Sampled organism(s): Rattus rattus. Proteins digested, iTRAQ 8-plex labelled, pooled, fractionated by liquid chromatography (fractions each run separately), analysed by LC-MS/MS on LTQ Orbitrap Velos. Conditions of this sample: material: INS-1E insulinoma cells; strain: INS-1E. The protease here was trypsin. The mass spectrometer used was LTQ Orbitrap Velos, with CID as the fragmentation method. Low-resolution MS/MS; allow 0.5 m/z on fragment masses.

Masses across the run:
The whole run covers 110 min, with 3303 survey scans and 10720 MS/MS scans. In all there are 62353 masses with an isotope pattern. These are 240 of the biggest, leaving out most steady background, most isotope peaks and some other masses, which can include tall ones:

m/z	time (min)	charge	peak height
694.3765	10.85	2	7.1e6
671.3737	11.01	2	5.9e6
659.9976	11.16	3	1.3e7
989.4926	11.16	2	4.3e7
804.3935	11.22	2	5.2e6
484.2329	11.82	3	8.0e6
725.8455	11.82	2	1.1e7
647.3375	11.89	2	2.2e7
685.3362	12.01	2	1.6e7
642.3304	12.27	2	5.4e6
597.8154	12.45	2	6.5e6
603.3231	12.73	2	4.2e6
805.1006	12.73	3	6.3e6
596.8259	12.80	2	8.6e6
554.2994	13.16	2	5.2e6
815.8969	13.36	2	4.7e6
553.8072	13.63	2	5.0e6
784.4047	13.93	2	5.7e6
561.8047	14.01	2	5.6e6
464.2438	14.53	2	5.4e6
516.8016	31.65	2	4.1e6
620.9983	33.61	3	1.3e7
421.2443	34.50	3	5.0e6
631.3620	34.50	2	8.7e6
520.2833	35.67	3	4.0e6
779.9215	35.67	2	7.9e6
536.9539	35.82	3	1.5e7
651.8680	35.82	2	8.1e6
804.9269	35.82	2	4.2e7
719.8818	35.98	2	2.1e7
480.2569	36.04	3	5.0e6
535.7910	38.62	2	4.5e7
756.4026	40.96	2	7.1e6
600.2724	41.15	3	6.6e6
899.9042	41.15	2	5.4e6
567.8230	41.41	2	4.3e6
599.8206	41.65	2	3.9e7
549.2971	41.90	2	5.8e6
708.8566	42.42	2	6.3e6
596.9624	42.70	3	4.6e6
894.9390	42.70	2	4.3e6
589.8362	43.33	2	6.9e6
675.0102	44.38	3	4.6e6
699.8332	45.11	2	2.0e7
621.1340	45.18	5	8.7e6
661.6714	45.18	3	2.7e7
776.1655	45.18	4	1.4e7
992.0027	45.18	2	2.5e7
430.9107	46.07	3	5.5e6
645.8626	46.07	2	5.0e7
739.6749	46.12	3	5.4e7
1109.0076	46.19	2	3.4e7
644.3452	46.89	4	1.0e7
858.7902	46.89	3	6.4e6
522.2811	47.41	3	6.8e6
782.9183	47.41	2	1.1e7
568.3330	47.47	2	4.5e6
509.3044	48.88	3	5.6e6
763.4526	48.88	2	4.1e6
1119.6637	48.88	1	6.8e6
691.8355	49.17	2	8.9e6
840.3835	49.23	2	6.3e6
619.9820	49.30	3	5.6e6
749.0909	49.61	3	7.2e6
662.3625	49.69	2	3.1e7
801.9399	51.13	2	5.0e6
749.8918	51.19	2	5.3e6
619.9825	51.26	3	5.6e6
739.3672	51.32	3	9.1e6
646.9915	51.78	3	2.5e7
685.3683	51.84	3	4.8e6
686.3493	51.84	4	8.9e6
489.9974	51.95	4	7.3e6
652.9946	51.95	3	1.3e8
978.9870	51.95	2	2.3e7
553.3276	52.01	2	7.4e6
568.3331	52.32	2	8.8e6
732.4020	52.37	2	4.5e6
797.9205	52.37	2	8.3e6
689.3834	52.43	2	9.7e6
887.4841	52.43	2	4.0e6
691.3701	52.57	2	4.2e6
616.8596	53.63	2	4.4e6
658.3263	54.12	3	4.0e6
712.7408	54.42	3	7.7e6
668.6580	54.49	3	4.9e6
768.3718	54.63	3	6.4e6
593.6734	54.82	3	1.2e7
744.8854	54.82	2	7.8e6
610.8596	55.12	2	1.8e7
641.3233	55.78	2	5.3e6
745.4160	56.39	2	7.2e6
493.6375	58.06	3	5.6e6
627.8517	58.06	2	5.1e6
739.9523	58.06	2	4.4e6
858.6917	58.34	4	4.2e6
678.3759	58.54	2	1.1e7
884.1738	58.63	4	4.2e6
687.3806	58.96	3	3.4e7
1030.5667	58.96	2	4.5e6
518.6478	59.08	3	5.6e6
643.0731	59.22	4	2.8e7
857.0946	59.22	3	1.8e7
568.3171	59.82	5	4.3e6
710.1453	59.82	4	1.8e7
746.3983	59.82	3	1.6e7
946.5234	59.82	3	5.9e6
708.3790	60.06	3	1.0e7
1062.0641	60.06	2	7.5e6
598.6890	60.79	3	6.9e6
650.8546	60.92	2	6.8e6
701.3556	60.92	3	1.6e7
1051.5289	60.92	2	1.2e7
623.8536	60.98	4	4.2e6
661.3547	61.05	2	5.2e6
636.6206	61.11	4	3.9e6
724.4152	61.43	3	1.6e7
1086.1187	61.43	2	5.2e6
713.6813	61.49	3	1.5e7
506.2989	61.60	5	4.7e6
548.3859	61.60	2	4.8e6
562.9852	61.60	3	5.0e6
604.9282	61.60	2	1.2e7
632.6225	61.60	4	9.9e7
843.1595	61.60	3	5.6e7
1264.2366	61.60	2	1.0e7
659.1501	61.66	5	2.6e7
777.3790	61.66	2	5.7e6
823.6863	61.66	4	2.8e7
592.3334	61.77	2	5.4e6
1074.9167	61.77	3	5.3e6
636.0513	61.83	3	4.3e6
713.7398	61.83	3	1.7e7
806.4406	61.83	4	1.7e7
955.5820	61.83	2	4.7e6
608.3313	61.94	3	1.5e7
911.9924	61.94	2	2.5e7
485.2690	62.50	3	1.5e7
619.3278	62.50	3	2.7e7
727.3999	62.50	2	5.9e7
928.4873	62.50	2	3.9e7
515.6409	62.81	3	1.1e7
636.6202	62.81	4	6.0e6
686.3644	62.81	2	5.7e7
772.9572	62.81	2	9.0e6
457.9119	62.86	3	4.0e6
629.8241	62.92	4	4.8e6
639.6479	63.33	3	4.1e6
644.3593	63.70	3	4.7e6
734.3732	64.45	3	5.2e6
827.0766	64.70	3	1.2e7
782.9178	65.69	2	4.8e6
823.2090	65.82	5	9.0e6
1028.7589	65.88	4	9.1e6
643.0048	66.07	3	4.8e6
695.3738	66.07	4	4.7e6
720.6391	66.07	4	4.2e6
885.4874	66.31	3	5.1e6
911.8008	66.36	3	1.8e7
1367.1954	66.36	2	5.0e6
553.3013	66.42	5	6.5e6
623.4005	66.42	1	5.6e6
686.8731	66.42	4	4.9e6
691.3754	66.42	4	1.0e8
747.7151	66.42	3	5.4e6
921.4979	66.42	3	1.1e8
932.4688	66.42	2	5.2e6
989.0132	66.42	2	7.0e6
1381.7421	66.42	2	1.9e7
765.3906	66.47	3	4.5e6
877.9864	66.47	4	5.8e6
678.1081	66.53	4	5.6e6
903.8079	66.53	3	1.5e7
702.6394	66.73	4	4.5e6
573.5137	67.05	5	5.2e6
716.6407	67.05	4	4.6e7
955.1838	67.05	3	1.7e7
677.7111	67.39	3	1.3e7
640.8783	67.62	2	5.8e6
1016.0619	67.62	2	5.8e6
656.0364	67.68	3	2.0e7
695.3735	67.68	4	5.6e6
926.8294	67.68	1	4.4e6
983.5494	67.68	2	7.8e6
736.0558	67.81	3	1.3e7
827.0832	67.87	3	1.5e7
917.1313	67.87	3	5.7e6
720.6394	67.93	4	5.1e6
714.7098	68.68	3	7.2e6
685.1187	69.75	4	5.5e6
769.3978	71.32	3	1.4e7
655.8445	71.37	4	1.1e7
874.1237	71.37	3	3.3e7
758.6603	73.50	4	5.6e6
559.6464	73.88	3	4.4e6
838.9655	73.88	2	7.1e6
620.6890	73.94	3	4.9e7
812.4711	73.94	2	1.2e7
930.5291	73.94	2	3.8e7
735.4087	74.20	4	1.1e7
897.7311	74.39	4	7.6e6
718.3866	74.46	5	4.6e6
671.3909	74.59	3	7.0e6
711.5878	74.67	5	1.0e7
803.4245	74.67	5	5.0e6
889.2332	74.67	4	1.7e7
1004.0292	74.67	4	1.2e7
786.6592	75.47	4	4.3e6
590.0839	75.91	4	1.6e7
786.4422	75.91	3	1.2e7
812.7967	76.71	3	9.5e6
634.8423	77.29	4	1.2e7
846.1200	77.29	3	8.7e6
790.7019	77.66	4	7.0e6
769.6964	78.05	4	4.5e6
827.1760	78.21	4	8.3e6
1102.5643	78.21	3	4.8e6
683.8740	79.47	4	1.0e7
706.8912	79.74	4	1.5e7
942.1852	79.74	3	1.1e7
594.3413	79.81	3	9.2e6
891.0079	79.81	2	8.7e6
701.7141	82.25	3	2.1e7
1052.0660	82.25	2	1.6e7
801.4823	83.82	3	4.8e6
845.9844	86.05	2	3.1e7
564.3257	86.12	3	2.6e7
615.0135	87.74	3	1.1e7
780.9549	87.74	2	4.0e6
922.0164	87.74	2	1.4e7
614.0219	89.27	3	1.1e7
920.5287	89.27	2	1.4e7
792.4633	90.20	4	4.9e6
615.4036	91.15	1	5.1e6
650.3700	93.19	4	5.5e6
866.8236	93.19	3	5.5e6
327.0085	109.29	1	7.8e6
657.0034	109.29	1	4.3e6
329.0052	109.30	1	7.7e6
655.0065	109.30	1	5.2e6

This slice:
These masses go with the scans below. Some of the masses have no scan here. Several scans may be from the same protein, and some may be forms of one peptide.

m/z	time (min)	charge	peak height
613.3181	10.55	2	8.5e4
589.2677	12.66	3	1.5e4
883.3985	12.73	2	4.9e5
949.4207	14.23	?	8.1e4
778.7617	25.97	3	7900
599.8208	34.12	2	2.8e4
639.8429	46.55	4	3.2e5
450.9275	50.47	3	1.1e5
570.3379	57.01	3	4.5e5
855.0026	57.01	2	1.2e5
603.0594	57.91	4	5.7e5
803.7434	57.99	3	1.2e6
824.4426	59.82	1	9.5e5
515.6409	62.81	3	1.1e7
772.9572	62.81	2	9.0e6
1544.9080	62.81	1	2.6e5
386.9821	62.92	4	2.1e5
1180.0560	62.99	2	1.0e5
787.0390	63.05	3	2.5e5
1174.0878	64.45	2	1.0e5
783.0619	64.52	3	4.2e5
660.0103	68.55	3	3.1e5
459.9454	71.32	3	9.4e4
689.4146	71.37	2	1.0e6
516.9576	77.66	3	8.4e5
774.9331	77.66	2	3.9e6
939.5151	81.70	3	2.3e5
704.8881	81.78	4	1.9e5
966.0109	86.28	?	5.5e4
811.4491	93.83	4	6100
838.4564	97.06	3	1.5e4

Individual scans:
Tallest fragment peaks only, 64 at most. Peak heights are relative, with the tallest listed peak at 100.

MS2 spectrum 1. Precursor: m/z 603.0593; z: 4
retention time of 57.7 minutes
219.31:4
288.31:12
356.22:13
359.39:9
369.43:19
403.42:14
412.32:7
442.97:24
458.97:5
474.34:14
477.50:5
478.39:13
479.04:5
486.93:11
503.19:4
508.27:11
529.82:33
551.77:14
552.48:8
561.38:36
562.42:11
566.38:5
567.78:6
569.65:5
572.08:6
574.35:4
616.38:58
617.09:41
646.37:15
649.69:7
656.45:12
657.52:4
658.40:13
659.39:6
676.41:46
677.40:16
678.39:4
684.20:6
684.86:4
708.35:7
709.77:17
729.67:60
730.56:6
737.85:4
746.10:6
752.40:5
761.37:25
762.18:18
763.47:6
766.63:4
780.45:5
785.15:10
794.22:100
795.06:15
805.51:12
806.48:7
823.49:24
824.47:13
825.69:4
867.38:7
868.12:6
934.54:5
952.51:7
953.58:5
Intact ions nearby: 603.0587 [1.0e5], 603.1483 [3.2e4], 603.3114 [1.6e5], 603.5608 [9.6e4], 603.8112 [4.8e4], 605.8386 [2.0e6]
Peak identities: 288.31 y2, 359.39 y3, 369.43 b1^2+, 403.42 y7-H2O^2+, 412.32 y7^2+, 442.97 b2^2+, 474.34 y4, 478.39 b3^2+, 561.38 y5, 562.42 y5 13C, 616.38 b5^2+, 658.40 y6-H2O, 676.41 y6, 677.40 y6 13C, 729.67 b7^2+, 763.47 y13^2+, 785.15 b8-H2O^2+, 794.22 b8^2+, 823.49 y7, 824.47 y7 13C, 934.54 y8-H2O, 952.51 y8, 953.58 y8 13C
Proposed peptides:
  [iTRAQ8plex]-K[iTRAQ8plex]FAM[Oxidation]EPEEFDSDALR (confidence 99%)

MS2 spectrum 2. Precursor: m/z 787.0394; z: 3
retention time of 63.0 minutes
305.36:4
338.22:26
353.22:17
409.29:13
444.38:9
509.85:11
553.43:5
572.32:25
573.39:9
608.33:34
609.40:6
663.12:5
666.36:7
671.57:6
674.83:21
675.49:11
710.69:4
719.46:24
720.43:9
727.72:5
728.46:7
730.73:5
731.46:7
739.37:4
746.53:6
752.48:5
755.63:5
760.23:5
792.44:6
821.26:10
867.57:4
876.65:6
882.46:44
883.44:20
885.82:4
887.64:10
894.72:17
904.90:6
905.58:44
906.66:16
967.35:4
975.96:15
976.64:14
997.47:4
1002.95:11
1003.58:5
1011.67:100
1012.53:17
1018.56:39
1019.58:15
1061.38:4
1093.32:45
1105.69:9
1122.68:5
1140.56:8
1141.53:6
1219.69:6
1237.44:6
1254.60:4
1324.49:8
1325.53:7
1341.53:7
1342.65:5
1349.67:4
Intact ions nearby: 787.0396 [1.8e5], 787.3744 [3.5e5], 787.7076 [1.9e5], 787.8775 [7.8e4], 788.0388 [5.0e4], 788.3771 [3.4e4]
Peak identities: 338.22 y2, 353.22 b4^2+, 409.29 y3, 509.85 b7^2+, 553.43 b8^2+, 572.32 y4, 573.39 y4 13C, 608.33 b3, 609.40 b3 13C, 671.57 y10^2+, 674.83 b10^2+, 719.46 y5, 720.43 y5 13C, 739.37 b11^2+, 792.44 b5, 821.26 b12^2+, 867.57 y14-H2O^2+, 876.65 y14^2+, 882.46 y6, 883.44 y6 13C, 894.72 b13^2+, 905.58 b6, 906.66 b6 13C, 1011.67 b15^2+, 1018.56 b7, 1019.58 b7 13C, 1093.32 b16^2+, 1105.69 b8, 1140.56 y8, 1141.53 y8 13C, 1219.69 b9, 1254.60 y9, 1341.53 y10, 1342.65 y10 13C
Proposed peptides:
  [iTRAQ8plex]-SSEPSILSNEEYM[Oxidation]YAYR (confidence 99%)

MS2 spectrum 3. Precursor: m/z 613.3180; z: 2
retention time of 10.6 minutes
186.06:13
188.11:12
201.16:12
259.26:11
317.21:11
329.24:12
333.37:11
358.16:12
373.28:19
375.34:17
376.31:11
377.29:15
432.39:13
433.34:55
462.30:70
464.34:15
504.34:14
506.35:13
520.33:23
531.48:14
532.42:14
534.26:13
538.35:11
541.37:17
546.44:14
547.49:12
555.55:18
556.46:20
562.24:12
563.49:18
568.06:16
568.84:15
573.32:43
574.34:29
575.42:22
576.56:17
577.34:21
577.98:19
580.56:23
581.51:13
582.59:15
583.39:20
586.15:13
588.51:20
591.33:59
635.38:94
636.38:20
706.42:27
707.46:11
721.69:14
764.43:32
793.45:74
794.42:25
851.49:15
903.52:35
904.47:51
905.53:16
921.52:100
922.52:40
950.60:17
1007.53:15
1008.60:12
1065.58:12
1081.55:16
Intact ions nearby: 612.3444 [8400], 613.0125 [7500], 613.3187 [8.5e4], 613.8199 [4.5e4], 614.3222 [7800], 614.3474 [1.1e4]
Peak identities: 375.34 y3, 433.34 b1, 462.30 y4, 520.33 b2, 591.33 y5, 635.38 b3, 636.38 b3 13C, 706.42 y6, 707.46 y6 13C, 764.43 b4, 793.45 y7, 794.42 y7 13C, 851.49 b5, 950.60 b6
Proposed peptides:
  [iTRAQ8plex]-QSDESVTR (confidence 99%)

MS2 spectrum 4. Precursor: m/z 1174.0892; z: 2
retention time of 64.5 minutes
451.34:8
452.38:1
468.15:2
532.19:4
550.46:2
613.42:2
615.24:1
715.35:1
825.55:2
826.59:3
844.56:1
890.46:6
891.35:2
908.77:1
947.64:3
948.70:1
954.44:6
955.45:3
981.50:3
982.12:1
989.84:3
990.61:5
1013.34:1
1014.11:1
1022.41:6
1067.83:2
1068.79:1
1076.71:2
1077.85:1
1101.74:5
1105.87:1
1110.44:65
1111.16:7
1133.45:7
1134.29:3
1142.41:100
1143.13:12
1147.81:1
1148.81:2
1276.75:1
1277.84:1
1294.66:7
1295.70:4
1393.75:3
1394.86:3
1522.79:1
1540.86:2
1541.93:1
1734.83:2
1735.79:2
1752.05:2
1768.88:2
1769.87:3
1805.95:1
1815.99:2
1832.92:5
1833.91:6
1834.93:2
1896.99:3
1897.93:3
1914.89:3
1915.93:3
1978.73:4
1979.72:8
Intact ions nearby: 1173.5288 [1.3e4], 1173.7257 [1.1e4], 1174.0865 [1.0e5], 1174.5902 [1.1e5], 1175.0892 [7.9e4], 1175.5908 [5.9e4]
Peak identities: 451.34 y1, 452.38 y1 13C, 532.19 b4, 825.55 y4, 954.44 b7, 955.45 b7 13C, 981.50 y5, 1294.66 y8, 1295.70 y8 13C, 1393.75 y9, 1394.86 y9 13C, 1769.87 a14, 1914.89 y13, 1915.93 y13 13C
Proposed peptides:
  [Acetyl]-M[Oxidation]DQVM[Oxidation]QFVEPSRQFVK[iTRAQ8plex] (confidence 99%)

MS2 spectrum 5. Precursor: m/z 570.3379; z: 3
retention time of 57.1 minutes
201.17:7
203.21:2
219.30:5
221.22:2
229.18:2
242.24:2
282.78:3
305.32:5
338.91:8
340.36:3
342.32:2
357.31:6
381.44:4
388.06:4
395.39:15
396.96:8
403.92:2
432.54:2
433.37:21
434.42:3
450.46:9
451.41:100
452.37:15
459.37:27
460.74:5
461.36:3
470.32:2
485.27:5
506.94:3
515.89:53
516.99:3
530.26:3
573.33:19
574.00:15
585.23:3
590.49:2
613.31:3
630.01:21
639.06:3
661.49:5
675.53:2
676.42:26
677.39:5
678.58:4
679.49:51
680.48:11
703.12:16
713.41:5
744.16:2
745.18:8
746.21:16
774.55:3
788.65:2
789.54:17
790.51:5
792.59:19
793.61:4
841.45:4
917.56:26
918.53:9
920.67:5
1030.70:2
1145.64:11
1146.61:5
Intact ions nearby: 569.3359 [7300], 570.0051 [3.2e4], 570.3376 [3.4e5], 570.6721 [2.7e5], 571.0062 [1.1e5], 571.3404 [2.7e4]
Peak identities: 282.78 y2^2+, 340.36 y3^2+, 395.39 b4^2+, 396.96 y4^2+, 433.37 b1, 450.46 b5-H2O^2+, 451.41 y1, 452.37 y1 13C, 459.37 b5^2+, 506.94 b6-H2O^2+, 515.89 b6^2+, 573.33 b7^2+, 630.01 b8^2+ or y8-H2O^2+, 639.06 y8^2+, 661.49 y3-H2O, 676.42 b3, 677.39 b3 13C, 679.49 y3, 680.48 y3 13C, 774.55 y4-H2O, 789.54 b4, 790.51 b4 13C, 792.59 y4, 793.61 y4 13C, 917.56 b5, 918.53 b5 13C, 920.67 y5, 1030.70 b6, 1145.64 b7, 1146.61 b7 13C
Proposed peptides:
  [iTRAQ8plex]-QQDLQLDLK[iTRAQ8plex] (confidence 99%)

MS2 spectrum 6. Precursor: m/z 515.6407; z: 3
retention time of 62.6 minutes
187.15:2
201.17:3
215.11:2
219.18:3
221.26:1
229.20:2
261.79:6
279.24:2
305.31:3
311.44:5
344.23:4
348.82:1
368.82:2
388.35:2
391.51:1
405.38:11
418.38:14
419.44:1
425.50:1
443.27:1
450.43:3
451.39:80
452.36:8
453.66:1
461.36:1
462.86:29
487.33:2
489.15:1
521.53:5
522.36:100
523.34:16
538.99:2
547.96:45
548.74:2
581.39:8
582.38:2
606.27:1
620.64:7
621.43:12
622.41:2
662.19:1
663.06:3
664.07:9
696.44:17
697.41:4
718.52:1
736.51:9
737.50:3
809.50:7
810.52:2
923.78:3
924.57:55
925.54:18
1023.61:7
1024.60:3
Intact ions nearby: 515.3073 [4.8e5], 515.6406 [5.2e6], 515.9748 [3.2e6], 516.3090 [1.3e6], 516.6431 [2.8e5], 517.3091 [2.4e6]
Peak identities: 261.79 y2^2+, 311.44 y3^2+, 405.38 b4^2+, 418.38 b1, 419.44 b1 13C, 451.39 y1, 452.36 y1 13C, 462.86 b5^2+, 522.36 y2, 523.34 y2 13C, 547.96 b7^2+, 581.39 b2, 582.38 b2 13C, 621.43 y3, 622.41 y3 13C, 696.44 b3, 697.41 b3 13C, 736.51 y4, 737.50 y4 13C, 809.50 b4, 810.52 b4 13C, 924.57 b5, 925.54 b5 13C, 1023.61 b6, 1024.60 b6 13C
Proposed peptides:
  [iTRAQ8plex]-LYDIDVAK[iTRAQ8plex] (confidence 99%)

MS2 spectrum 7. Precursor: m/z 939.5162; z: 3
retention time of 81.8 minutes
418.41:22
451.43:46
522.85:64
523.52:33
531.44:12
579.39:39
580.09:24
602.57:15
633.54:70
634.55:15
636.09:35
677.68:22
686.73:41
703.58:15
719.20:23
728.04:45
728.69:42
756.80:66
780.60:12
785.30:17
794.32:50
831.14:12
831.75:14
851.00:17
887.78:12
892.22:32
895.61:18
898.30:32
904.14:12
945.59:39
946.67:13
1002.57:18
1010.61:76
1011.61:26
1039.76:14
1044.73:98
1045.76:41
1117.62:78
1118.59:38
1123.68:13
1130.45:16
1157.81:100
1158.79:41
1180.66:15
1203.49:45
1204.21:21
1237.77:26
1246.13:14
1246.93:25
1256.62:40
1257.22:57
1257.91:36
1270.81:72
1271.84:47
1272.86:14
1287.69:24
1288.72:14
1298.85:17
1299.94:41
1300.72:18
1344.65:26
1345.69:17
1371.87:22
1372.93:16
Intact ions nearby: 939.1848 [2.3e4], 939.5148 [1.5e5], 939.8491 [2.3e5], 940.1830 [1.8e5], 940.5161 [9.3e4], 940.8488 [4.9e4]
Peak identities: 418.41 b1, 451.43 y1, 531.44 b2, 602.57 b3, 636.09 b10^2+, 677.68 b11-H2O^2+, 686.73 b11^2+, 703.58 b4, 728.04 b12-H2O^2+, 785.30 b14-H2O^2+, 794.32 b14^2+, 831.75 b6, 945.59 b7, 946.67 b7 13C, 1002.57 y5, 1044.73 b8, 1045.76 b8 13C, 1117.62 y6, 1118.59 y6 13C, 1157.81 b9, 1158.79 b9 13C, 1270.81 b10, 1271.84 b10 13C, 1287.69 y8, 1288.72 y8 13C, 1344.65 y9, 1345.69 y9 13C, 1371.87 b11, 1372.93 b11 13C
Proposed peptides:
  [iTRAQ8plex]-ILATGANVILTTGGIDDM[Dioxidation]C[Carbamidomethyl]LK[iTRAQ8plex] (confidence 85%)

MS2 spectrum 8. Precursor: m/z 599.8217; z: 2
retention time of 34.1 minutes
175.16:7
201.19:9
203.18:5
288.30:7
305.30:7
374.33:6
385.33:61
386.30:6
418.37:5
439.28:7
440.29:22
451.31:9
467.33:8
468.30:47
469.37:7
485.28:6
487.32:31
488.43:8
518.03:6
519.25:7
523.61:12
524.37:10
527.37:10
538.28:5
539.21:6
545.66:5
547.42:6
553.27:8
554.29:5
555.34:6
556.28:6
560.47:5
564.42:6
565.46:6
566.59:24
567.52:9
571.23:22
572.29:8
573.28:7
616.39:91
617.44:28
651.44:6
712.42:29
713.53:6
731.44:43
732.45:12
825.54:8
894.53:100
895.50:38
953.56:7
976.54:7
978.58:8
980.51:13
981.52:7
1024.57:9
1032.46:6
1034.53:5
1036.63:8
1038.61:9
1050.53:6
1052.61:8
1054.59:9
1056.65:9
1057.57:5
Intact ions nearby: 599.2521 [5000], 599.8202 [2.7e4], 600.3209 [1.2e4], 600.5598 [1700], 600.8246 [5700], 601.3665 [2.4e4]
Peak identities: 175.16 y1, 374.33 y3, 440.29 a1, 468.30 b1, 487.32 y4, 488.43 y4 13C, 555.34 a2, 565.46 b2-H2O, 616.39 y5, 617.44 y5 13C, 712.42 b3, 713.53 b3 13C, 731.44 y6, 732.45 y6 13C, 825.54 b4, 953.56 b5, 1024.57 b6
Proposed peptides:
  [iTRAQ8plex]-YDELQAR (confidence 99%)

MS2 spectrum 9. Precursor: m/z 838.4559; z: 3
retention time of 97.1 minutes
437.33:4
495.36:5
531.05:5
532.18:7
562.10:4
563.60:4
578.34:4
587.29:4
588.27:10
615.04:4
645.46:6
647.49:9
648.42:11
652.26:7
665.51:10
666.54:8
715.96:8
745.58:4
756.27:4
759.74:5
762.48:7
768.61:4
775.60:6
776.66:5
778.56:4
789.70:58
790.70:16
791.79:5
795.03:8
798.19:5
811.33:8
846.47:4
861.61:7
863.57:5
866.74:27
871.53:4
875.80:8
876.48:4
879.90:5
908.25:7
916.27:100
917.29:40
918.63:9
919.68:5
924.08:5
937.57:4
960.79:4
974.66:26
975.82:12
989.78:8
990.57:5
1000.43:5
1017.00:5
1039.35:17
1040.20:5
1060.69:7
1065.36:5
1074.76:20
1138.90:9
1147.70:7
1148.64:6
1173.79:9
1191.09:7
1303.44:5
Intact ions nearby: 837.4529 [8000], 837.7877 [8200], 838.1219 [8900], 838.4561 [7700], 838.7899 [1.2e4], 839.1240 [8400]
Peak identities: none made
Proposed peptides: no reliable match

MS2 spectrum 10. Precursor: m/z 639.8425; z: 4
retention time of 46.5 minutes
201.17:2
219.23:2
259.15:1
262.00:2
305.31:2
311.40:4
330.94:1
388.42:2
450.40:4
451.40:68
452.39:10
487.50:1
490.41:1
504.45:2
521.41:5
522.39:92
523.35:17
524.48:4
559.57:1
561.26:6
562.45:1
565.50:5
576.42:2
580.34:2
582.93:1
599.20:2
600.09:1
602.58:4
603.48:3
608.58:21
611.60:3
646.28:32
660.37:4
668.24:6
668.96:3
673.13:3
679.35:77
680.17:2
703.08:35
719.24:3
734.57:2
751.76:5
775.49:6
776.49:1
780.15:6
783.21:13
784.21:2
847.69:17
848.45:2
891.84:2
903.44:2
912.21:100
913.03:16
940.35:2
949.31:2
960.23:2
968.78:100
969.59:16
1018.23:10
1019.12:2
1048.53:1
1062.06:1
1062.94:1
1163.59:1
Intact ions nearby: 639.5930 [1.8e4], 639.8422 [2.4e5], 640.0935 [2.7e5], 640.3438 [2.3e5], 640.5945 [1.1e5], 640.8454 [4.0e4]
Peak identities: 311.40 y3^2+, 451.40 y1, 452.39 y1 13C, 504.45 y2-H2O, 522.39 y2, 523.35 y2 13C, 611.60 y8^2+, 660.37 b4, 668.24 b10^2+, 719.24 b11^2+, 734.57 y4, 775.49 b5, 776.49 b5 13C, 783.21 b12^2+, 847.69 b13^2+, 891.84 y13^2+, 912.21 b14^2+, 949.31 y14^2+, 968.78 b15^2+, 1018.23 b16^2+
Proposed peptides:
  [iTRAQ8plex]-GQAVDYD[Dehydrated]GSRTQEEIVAK[iTRAQ8plex] (confidence 30%)
  [iTRAQ8plex]-GQAVDYDGSRT[Dehydrated]QEEIVAK[iTRAQ8plex] (confidence 25%)
  [iTRAQ8plex]-GQAVDYDGS[Dehydrated]RTQEEIVAK[iTRAQ8plex] (confidence 20%)
  [iTRAQ8plex]-GQAVDYDGSRTQE[Dehydrated]EIVAK[iTRAQ8plex] (confidence 5%)

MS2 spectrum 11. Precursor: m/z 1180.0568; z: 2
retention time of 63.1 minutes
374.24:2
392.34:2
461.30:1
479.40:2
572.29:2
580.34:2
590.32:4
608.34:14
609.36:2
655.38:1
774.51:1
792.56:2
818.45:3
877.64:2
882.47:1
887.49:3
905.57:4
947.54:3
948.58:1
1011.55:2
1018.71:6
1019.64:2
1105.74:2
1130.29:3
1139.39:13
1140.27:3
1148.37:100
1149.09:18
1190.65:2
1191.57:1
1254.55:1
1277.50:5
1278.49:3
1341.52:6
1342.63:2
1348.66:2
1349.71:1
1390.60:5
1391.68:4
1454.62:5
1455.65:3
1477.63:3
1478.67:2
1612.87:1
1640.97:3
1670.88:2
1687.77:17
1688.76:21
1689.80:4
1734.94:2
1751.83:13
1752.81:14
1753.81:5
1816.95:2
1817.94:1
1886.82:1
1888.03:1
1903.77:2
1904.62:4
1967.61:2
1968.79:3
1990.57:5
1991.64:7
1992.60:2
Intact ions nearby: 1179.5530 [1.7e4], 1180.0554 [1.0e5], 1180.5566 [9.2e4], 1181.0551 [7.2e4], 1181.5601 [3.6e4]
The same neutral mass as scan 2, in a different charge state and at about the same time. Recurring here: that scan's b3, b6, b7, y4, y6 and y10.
Peak identities: 392.34 b1, 461.30 b2-H2O, 572.29 y4, 580.34 a3, 590.32 b3-H2O, 608.34 b3, 609.36 b3 13C, 877.64 a6, 882.47 y6, 887.49 b6-H2O, 905.57 b6, 1011.55 y7, 1018.71 b7, 1019.64 b7 13C, 1341.52 y10, 1342.63 y10 13C, 1348.66 b10, 1349.71 b10 13C, 1454.62 y11, 1455.65 y11 13C, 1477.63 b11, 1478.67 b11 13C, 1640.97 b12, 1751.83 y14, 1752.81 y14 13C
Proposed peptides:
  [iTRAQ8plex]-SSEPSILSNEEYM[Oxidation]YAYR (confidence 99%)

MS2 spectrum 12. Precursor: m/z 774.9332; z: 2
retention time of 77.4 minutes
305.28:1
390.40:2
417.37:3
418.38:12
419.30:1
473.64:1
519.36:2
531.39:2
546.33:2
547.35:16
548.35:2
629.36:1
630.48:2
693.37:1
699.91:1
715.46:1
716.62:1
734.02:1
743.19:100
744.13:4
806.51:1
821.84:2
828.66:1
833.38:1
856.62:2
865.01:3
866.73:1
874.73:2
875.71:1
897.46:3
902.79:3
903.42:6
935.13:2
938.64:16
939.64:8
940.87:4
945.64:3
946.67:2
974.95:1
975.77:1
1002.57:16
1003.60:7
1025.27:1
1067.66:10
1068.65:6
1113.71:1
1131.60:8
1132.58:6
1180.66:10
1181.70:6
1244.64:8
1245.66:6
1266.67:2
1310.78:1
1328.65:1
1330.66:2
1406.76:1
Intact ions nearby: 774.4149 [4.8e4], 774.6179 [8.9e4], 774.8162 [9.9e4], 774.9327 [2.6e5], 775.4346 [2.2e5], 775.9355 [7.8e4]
Peak identities: 417.37 y3, 418.38 b1, 419.30 b1 13C, 519.36 a2, 546.33 y4, 547.35 b2, 548.35 b2 13C, 743.19 b4, 744.13 b4 13C, 856.62 b5, 1002.57 y8, 1131.60 y9
Proposed peptides:
  [iTRAQ8plex]-LEPVIM[Oxidation]ELER (confidence 99%)

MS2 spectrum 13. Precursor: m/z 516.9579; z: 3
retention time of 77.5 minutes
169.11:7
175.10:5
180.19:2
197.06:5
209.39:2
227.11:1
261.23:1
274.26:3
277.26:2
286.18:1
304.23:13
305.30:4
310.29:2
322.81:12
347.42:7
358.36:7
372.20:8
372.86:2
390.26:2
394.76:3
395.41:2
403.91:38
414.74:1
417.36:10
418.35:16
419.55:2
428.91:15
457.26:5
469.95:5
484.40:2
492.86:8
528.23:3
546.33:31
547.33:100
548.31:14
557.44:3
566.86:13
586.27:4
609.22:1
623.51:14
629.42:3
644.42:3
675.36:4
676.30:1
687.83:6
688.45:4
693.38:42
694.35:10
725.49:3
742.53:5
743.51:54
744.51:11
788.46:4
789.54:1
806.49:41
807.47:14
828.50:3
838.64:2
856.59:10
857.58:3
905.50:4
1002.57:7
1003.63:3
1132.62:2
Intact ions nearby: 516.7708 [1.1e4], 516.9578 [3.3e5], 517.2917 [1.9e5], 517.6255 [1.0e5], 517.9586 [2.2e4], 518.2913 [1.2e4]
Same neutral mass as scan 12, in a different charge state and at about the same time. Shared peaks include scan 12's b1, b2, b4, b5, y3, y4 and y8.
Peak identities: 175.10 y1, 304.23 y2, 322.81 b3^2+, 347.42 y5^2+, 390.26 a1, 394.76 y6-H2O^2+, 403.91 y6^2+, 417.36 y3, 418.35 b1, 428.91 b5^2+, 528.23 y4-H2O, 546.33 y4, 547.33 b2, 548.31 b2 13C, 623.51 b8^2+, 644.42 b3, 675.36 y5-H2O, 676.30 y5-H2O 13C, 687.83 b9^2+, 693.38 y5, 694.35 y5 13C, 725.49 b4-H2O, 743.51 b4, 744.51 b4 13C, 788.46 y6-H2O, 789.54 y6-H2O 13C, 806.49 y6, 807.47 y6 13C, 856.59 b5, 857.58 b5 13C, 905.50 y7, 1002.57 y8, 1003.63 b6, 1132.62 b7
Proposed peptides:
  [iTRAQ8plex]-LEPVIM[Oxidation]ELER (confidence 99%)

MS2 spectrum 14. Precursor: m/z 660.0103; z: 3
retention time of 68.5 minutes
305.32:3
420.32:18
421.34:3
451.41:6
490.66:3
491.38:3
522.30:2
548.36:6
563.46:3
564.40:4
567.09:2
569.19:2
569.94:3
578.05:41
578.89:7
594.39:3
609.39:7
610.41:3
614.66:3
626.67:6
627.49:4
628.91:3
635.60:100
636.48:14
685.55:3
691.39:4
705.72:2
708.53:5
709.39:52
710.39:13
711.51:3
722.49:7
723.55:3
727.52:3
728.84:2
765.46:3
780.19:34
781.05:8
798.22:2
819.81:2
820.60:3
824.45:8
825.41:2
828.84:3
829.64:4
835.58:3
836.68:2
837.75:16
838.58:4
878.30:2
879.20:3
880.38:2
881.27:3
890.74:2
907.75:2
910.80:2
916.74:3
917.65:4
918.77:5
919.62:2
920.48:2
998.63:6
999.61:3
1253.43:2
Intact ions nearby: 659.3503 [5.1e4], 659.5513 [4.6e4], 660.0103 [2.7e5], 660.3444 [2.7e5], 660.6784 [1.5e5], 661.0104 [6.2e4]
Peak identities: 420.32 b1, 421.34 b1 13C, 522.30 y4, 578.05 y9^2+, 594.39 b3, 609.39 y5, 610.41 y5 13C, 628.91 b8^2+, 635.60 y10^2+, 685.55 b9^2+, 691.39 b4-H2O, 709.39 b4, 710.39 b4 13C, 722.49 y6, 723.55 y6 13C, 780.19 y13^2+, 824.45 b5, 825.41 b5 13C, 835.58 y7, 836.68 y7 13C, 998.63 y8, 999.61 y8 13C
Proposed peptides:
  [iTRAQ8plex]-DSSDDRYLLSLSFR (confidence 99%)

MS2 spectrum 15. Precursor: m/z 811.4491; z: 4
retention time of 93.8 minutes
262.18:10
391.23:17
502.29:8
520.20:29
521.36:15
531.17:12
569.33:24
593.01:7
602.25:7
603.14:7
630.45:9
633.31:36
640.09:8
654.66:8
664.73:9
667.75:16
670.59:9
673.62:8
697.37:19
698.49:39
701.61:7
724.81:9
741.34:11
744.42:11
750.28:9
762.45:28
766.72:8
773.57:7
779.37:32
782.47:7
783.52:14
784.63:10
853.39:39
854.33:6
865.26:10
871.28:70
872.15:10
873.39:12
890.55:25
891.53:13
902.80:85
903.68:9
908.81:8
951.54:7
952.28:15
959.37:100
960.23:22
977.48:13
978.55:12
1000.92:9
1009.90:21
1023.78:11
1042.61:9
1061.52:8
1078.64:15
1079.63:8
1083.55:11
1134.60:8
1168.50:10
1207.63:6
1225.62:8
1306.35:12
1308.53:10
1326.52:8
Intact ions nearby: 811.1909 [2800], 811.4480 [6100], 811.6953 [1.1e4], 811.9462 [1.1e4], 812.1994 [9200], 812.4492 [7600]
Peak identities: 262.18 y2, 391.23 y3, 502.29 y4-H2O, 520.20 y4, 633.31 y5, 724.81 b7^2+, 744.42 y6-H2O, 762.45 y6, 773.57 b4, 853.39 b9^2+, 873.39 y7-NH3, 890.55 y7, 891.53 y7 13C, 902.80 b10^2+, 959.37 b11^2+, 977.48 y8, 1009.90 b12^2+, 1061.52 y9-NH3, 1078.64 y9, 1079.63 y9 13C, 1083.55 b13^2+, 1207.63 y10-H2O, 1225.62 y10, 1326.52 y11
Proposed peptides:
  [iTRAQ8plex]-ILLEK[iTRAQ8plex]ELQEVITM[Oxidation]TSQELEESR (confidence 99%)

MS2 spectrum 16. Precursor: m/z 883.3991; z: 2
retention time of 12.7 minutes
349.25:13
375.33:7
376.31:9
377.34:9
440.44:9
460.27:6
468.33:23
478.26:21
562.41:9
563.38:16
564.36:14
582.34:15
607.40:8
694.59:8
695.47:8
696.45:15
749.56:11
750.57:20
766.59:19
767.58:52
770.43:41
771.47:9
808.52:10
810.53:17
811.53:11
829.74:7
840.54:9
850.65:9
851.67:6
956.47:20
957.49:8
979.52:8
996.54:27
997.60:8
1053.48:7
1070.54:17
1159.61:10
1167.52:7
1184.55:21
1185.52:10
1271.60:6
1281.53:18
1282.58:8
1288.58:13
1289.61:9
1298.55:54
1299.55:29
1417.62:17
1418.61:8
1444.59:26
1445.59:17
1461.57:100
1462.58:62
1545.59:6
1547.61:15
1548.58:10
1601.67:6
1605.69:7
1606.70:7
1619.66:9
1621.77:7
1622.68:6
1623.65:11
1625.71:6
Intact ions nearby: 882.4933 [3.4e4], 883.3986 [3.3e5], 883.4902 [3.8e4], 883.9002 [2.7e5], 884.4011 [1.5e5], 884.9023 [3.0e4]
Peak identities: 349.25 y3, 440.44 a1, 460.27 y4-H2O, 468.33 b1, 478.26 y4, 582.34 b2, 607.40 y5, 696.45 b3, 770.43 y6, 771.47 y6 13C, 810.53 b4, 811.53 b4 13C, 956.47 y8, 957.49 y8 13C, 979.52 b6-NH3, 996.54 b6, 997.60 b6 13C, 1053.48 y9-NH3, 1070.54 y9, 1159.61 b7, 1167.52 y10-NH3, 1184.55 y10, 1185.52 y10 13C, 1271.60 b8-NH3, 1281.53 y11-NH3, 1282.58 y11-NH3 13C, 1288.58 b8, 1289.61 b8 13C, 1298.55 y11, 1299.55 y11 13C, 1417.62 b9, 1418.61 b9 13C
Proposed peptides:
  [iTRAQ8plex]-YNNNGEYEESSR (confidence 99%)

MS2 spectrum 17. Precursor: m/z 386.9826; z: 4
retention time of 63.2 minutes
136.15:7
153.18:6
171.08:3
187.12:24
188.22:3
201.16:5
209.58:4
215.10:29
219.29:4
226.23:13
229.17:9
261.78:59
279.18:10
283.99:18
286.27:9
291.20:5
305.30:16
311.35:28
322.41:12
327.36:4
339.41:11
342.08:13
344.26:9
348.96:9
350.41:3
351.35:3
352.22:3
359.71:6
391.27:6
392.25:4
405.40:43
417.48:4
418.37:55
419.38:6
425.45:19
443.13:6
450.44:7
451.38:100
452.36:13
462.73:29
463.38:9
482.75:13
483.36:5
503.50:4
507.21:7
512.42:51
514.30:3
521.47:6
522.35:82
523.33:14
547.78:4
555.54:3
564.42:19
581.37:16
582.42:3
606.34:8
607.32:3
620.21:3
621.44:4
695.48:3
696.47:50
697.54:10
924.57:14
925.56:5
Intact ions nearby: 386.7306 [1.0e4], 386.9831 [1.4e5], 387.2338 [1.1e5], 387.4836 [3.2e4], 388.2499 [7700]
Same neutral mass as scan 6, in a different charge state. The peaks in common include that scan's b4^2+, b5, b5^2+, y1, y2, y2^2+, y3 and y3^2+.
Peak identities: 136.15 Imm-Y, 226.23 y1^2+, 261.78 y2^2+, 311.35 y3^2+, 348.96 b3^2+, 405.40 b4^2+, 418.37 b1, 419.38 b1 13C, 425.45 y5^2+, 451.38 y1, 452.36 y1 13C, 462.73 b5^2+, 482.75 y6^2+, 512.42 b6^2+, 522.35 y2, 523.33 y2 13C, 564.42 y7^2+, 581.37 b2, 582.42 b2 13C, 621.44 y3, 696.47 b3, 697.54 b3 13C, 924.57 b5, 925.56 b5 13C
Proposed peptides:
  [iTRAQ8plex]-LYDIDVAK[iTRAQ8plex] (confidence 99%)

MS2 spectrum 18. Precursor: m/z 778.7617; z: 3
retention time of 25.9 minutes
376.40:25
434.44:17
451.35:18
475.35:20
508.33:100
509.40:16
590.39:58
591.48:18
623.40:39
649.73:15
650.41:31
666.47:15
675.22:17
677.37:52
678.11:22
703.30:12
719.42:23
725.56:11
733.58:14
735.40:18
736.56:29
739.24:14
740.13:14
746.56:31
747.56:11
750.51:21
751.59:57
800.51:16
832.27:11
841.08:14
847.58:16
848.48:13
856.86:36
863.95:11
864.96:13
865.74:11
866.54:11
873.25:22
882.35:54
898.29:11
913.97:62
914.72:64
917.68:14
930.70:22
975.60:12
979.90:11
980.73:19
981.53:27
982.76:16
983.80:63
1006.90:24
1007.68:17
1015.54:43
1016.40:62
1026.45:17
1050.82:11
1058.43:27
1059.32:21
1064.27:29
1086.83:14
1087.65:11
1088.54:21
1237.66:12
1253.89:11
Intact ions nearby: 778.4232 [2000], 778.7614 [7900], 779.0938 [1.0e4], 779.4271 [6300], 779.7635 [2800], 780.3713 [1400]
Peak identities: 376.40 b1, 451.35 y1, 475.35 b2, 508.33 y2, 509.40 y2 13C, 590.39 b3, 591.48 b3 13C, 623.40 y3, 649.73 y6^2+, 678.11 y7^2+, 719.42 b4, 735.40 b8^2+ or y8^2+, 736.56 y4, 847.58 b10-H2O^2+ or y5-H2O, 856.86 b10^2+, 873.25 y10^2+, 913.97 b11^2+, 930.70 y11^2+
Proposed peptides:
  [iTRAQ8plex]-AVDEM[Oxidation]NGK[iTRAQ8plex]ELN[Deamidated]GK[iTRAQ8plex] (confidence 85%)
  [iTRAQ8plex]-AVDEM[Oxidation]N[Deamidated]GK[iTRAQ8plex]ELNGK[iTRAQ8plex] (confidence 15%)

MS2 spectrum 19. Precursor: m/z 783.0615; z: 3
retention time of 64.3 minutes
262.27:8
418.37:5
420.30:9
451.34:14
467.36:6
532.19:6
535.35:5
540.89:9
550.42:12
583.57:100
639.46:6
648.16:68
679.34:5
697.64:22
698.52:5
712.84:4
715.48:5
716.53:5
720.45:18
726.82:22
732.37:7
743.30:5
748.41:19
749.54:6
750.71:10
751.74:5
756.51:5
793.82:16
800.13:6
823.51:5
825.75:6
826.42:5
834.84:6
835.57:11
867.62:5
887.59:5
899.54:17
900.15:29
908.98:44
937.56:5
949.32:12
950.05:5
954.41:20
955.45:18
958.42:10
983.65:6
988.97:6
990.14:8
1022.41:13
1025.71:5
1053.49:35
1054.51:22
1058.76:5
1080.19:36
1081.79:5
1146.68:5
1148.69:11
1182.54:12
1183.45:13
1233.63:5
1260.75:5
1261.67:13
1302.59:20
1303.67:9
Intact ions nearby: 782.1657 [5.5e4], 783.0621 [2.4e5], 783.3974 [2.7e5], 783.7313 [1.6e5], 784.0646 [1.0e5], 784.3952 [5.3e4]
The same neutral mass as scan 4, at another charge and at about the same time. Shared peaks include scan 4's b4, b7 and y1.
Peak identities: 451.34 y1, 532.19 b4, 550.42 y2, 583.57 y7^2+, 648.16 y8^2+, 679.34 b5, 697.64 y9^2+ or y3, 720.45 y15^3+, 899.54 b14^2+ or y12-H2O^2+, 908.98 y12^2+, 949.32 b15^2+ or y13-H2O^2+, 954.41 b7, 958.42 y13^2+, 1022.41 y14^2+, 1053.49 b8, 1054.51 b8 13C, 1148.69 y7-NH3, 1182.54 b9
Proposed peptides:
  [Acetyl]-M[Oxidation]DQVM[Oxidation]QFVEPSRQFVK[iTRAQ8plex] (confidence 99%)

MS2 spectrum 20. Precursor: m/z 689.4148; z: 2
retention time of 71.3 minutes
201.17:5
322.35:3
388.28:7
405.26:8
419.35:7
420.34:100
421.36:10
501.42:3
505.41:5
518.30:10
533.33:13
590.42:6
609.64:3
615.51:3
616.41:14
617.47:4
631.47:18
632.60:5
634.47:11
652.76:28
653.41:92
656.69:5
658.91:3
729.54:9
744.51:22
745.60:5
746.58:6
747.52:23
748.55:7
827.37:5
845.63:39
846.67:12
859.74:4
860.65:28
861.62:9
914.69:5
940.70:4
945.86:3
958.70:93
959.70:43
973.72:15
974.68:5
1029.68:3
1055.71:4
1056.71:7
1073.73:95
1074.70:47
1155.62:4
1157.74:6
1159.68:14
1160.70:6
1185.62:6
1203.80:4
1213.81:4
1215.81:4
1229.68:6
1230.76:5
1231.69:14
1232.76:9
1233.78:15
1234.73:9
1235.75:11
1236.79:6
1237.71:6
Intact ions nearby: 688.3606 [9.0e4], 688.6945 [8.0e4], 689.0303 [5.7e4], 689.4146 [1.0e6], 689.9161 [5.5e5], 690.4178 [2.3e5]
Peak identities: 388.28 y3-NH3, 405.26 y3, 420.34 b1, 421.36 b1 13C, 501.42 y4-NH3, 505.41 a2, 518.30 y4, 533.33 b2, 616.41 b3-H2O, 631.47 y5, 632.60 y5 13C, 634.47 b3, 729.54 b4-H2O, 744.51 y6, 745.60 y6 13C, 747.52 b4, 748.55 b4 13C, 845.63 y7, 846.67 y7 13C, 860.65 b5, 861.62 b5 13C, 940.70 y8-H2O, 958.70 y8, 959.70 y8 13C, 973.72 b6, 974.68 b6 13C, 1056.71 b7-H2O, 1203.80 b8
Proposed peptides:
  [iTRAQ8plex]-DLTLLITER (confidence 99%)

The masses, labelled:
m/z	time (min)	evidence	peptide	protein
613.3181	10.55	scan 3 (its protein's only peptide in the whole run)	[iTRAQ8plex]-QSDESVTR	Btbd8 (rests on one peptide)
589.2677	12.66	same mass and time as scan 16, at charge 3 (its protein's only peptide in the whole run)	[iTRAQ8plex]-YNNNGEYEESSR	Prex1 (rests on one peptide)
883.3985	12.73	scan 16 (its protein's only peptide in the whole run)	[iTRAQ8plex]-YNNNGEYEESSR	Prex1 (rests on one peptide)
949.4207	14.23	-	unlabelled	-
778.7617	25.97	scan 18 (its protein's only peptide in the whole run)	[iTRAQ8plex]-AVDEM[Oxidation]NGK[iTRAQ8plex]ELN[Deamidated]GK[iTRAQ8plex] (site uncertain)	Pabpc1 (rests on one peptide)
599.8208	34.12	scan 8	[iTRAQ8plex]-YDELQAR	Golga3
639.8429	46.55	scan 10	[iTRAQ8plex]-GQAVDYD[Dehydrated]GSRTQEEIVAK[iTRAQ8plex] (site uncertain)	Pdia4
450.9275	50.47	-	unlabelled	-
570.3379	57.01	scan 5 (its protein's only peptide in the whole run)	[iTRAQ8plex]-QQDLQLDLK[iTRAQ8plex]	Wdr81 (rests on one peptide)
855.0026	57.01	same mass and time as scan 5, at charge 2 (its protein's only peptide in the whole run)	[iTRAQ8plex]-QQDLQLDLK[iTRAQ8plex]	Wdr81 (rests on one peptide)
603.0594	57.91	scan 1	[iTRAQ8plex]-K[iTRAQ8plex]FAM[Oxidation]EPEEFDSDALR	Pdia4
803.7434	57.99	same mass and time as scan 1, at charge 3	[iTRAQ8plex]-K[iTRAQ8plex]FAM[Oxidation]EPEEFDSDALR	Pdia4
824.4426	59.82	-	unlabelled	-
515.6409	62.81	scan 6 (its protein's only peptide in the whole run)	[iTRAQ8plex]-LYDIDVAK[iTRAQ8plex]	Rpl23a (rests on one peptide)
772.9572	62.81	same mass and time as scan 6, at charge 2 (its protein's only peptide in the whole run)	[iTRAQ8plex]-LYDIDVAK[iTRAQ8plex]	Rpl23a (rests on one peptide)
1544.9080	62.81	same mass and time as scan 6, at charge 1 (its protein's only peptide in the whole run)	[iTRAQ8plex]-LYDIDVAK[iTRAQ8plex]	Rpl23a (rests on one peptide)
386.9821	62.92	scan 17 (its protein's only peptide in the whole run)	[iTRAQ8plex]-LYDIDVAK[iTRAQ8plex]	Rpl23a (rests on one peptide)
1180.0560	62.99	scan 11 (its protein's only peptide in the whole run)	[iTRAQ8plex]-SSEPSILSNEEYM[Oxidation]YAYR	Rfx5 (rests on one peptide)
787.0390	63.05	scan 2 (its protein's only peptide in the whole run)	[iTRAQ8plex]-SSEPSILSNEEYM[Oxidation]YAYR	Rfx5 (rests on one peptide)
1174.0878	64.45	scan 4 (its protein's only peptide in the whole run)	[Acetyl]-M[Oxidation]DQVM[Oxidation]QFVEPSRQFVK[iTRAQ8plex]	Protein transport protein Sec61 subunit gamma (Q6TXH8) (rests on one peptide)
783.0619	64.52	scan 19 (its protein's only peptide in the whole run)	[Acetyl]-M[Oxidation]DQVM[Oxidation]QFVEPSRQFVK[iTRAQ8plex]	Protein transport protein Sec61 subunit gamma (Q6TXH8) (rests on one peptide)
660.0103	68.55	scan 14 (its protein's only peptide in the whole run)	[iTRAQ8plex]-DSSDDRYLLSLSFR	Socs6 (rests on one peptide)
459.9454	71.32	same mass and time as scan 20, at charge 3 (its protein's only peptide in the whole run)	[iTRAQ8plex]-DLTLLITER	Shisa4 (rests on one peptide)
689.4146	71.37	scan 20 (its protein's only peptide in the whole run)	[iTRAQ8plex]-DLTLLITER	Shisa4 (rests on one peptide)
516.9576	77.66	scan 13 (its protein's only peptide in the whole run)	[iTRAQ8plex]-LEPVIM[Oxidation]ELER	Pfkfb2 (or a close relative) (rests on one peptide)
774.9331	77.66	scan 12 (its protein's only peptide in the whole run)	[iTRAQ8plex]-LEPVIM[Oxidation]ELER	Pfkfb2 (or a close relative) (rests on one peptide)
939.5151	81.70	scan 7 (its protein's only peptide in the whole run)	[iTRAQ8plex]-ILATGANVILTTGGIDDM[Dioxidation]C[Carbamidomethyl]LK[iTRAQ8plex]	Tcp1 (rests on one peptide)
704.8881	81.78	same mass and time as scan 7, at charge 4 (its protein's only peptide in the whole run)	[iTRAQ8plex]-ILATGANVILTTGGIDDM[Dioxidation]C[Carbamidomethyl]LK[iTRAQ8plex]	Tcp1 (rests on one peptide)
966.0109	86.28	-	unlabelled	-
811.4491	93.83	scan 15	[iTRAQ8plex]-ILLEK[iTRAQ8plex]ELQEVITM[Oxidation]TSQELEESR	Golga3
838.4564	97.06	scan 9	unlabelled	-

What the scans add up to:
- Scans 1 and 10: 2 peptides of Protein disulfide-isomerase A4 (Pdia4, A6K0C9, Rattus norvegicus). These scans cover residues 144-161 and 483-497 of its 643 residues.
- Scans 8 and 15: 2 peptides of Golgin A3 (Golga3, D3ZLD5, Rattus norvegicus). These scans cover residues 743-749 and 1055-1076 of its 1487 residues.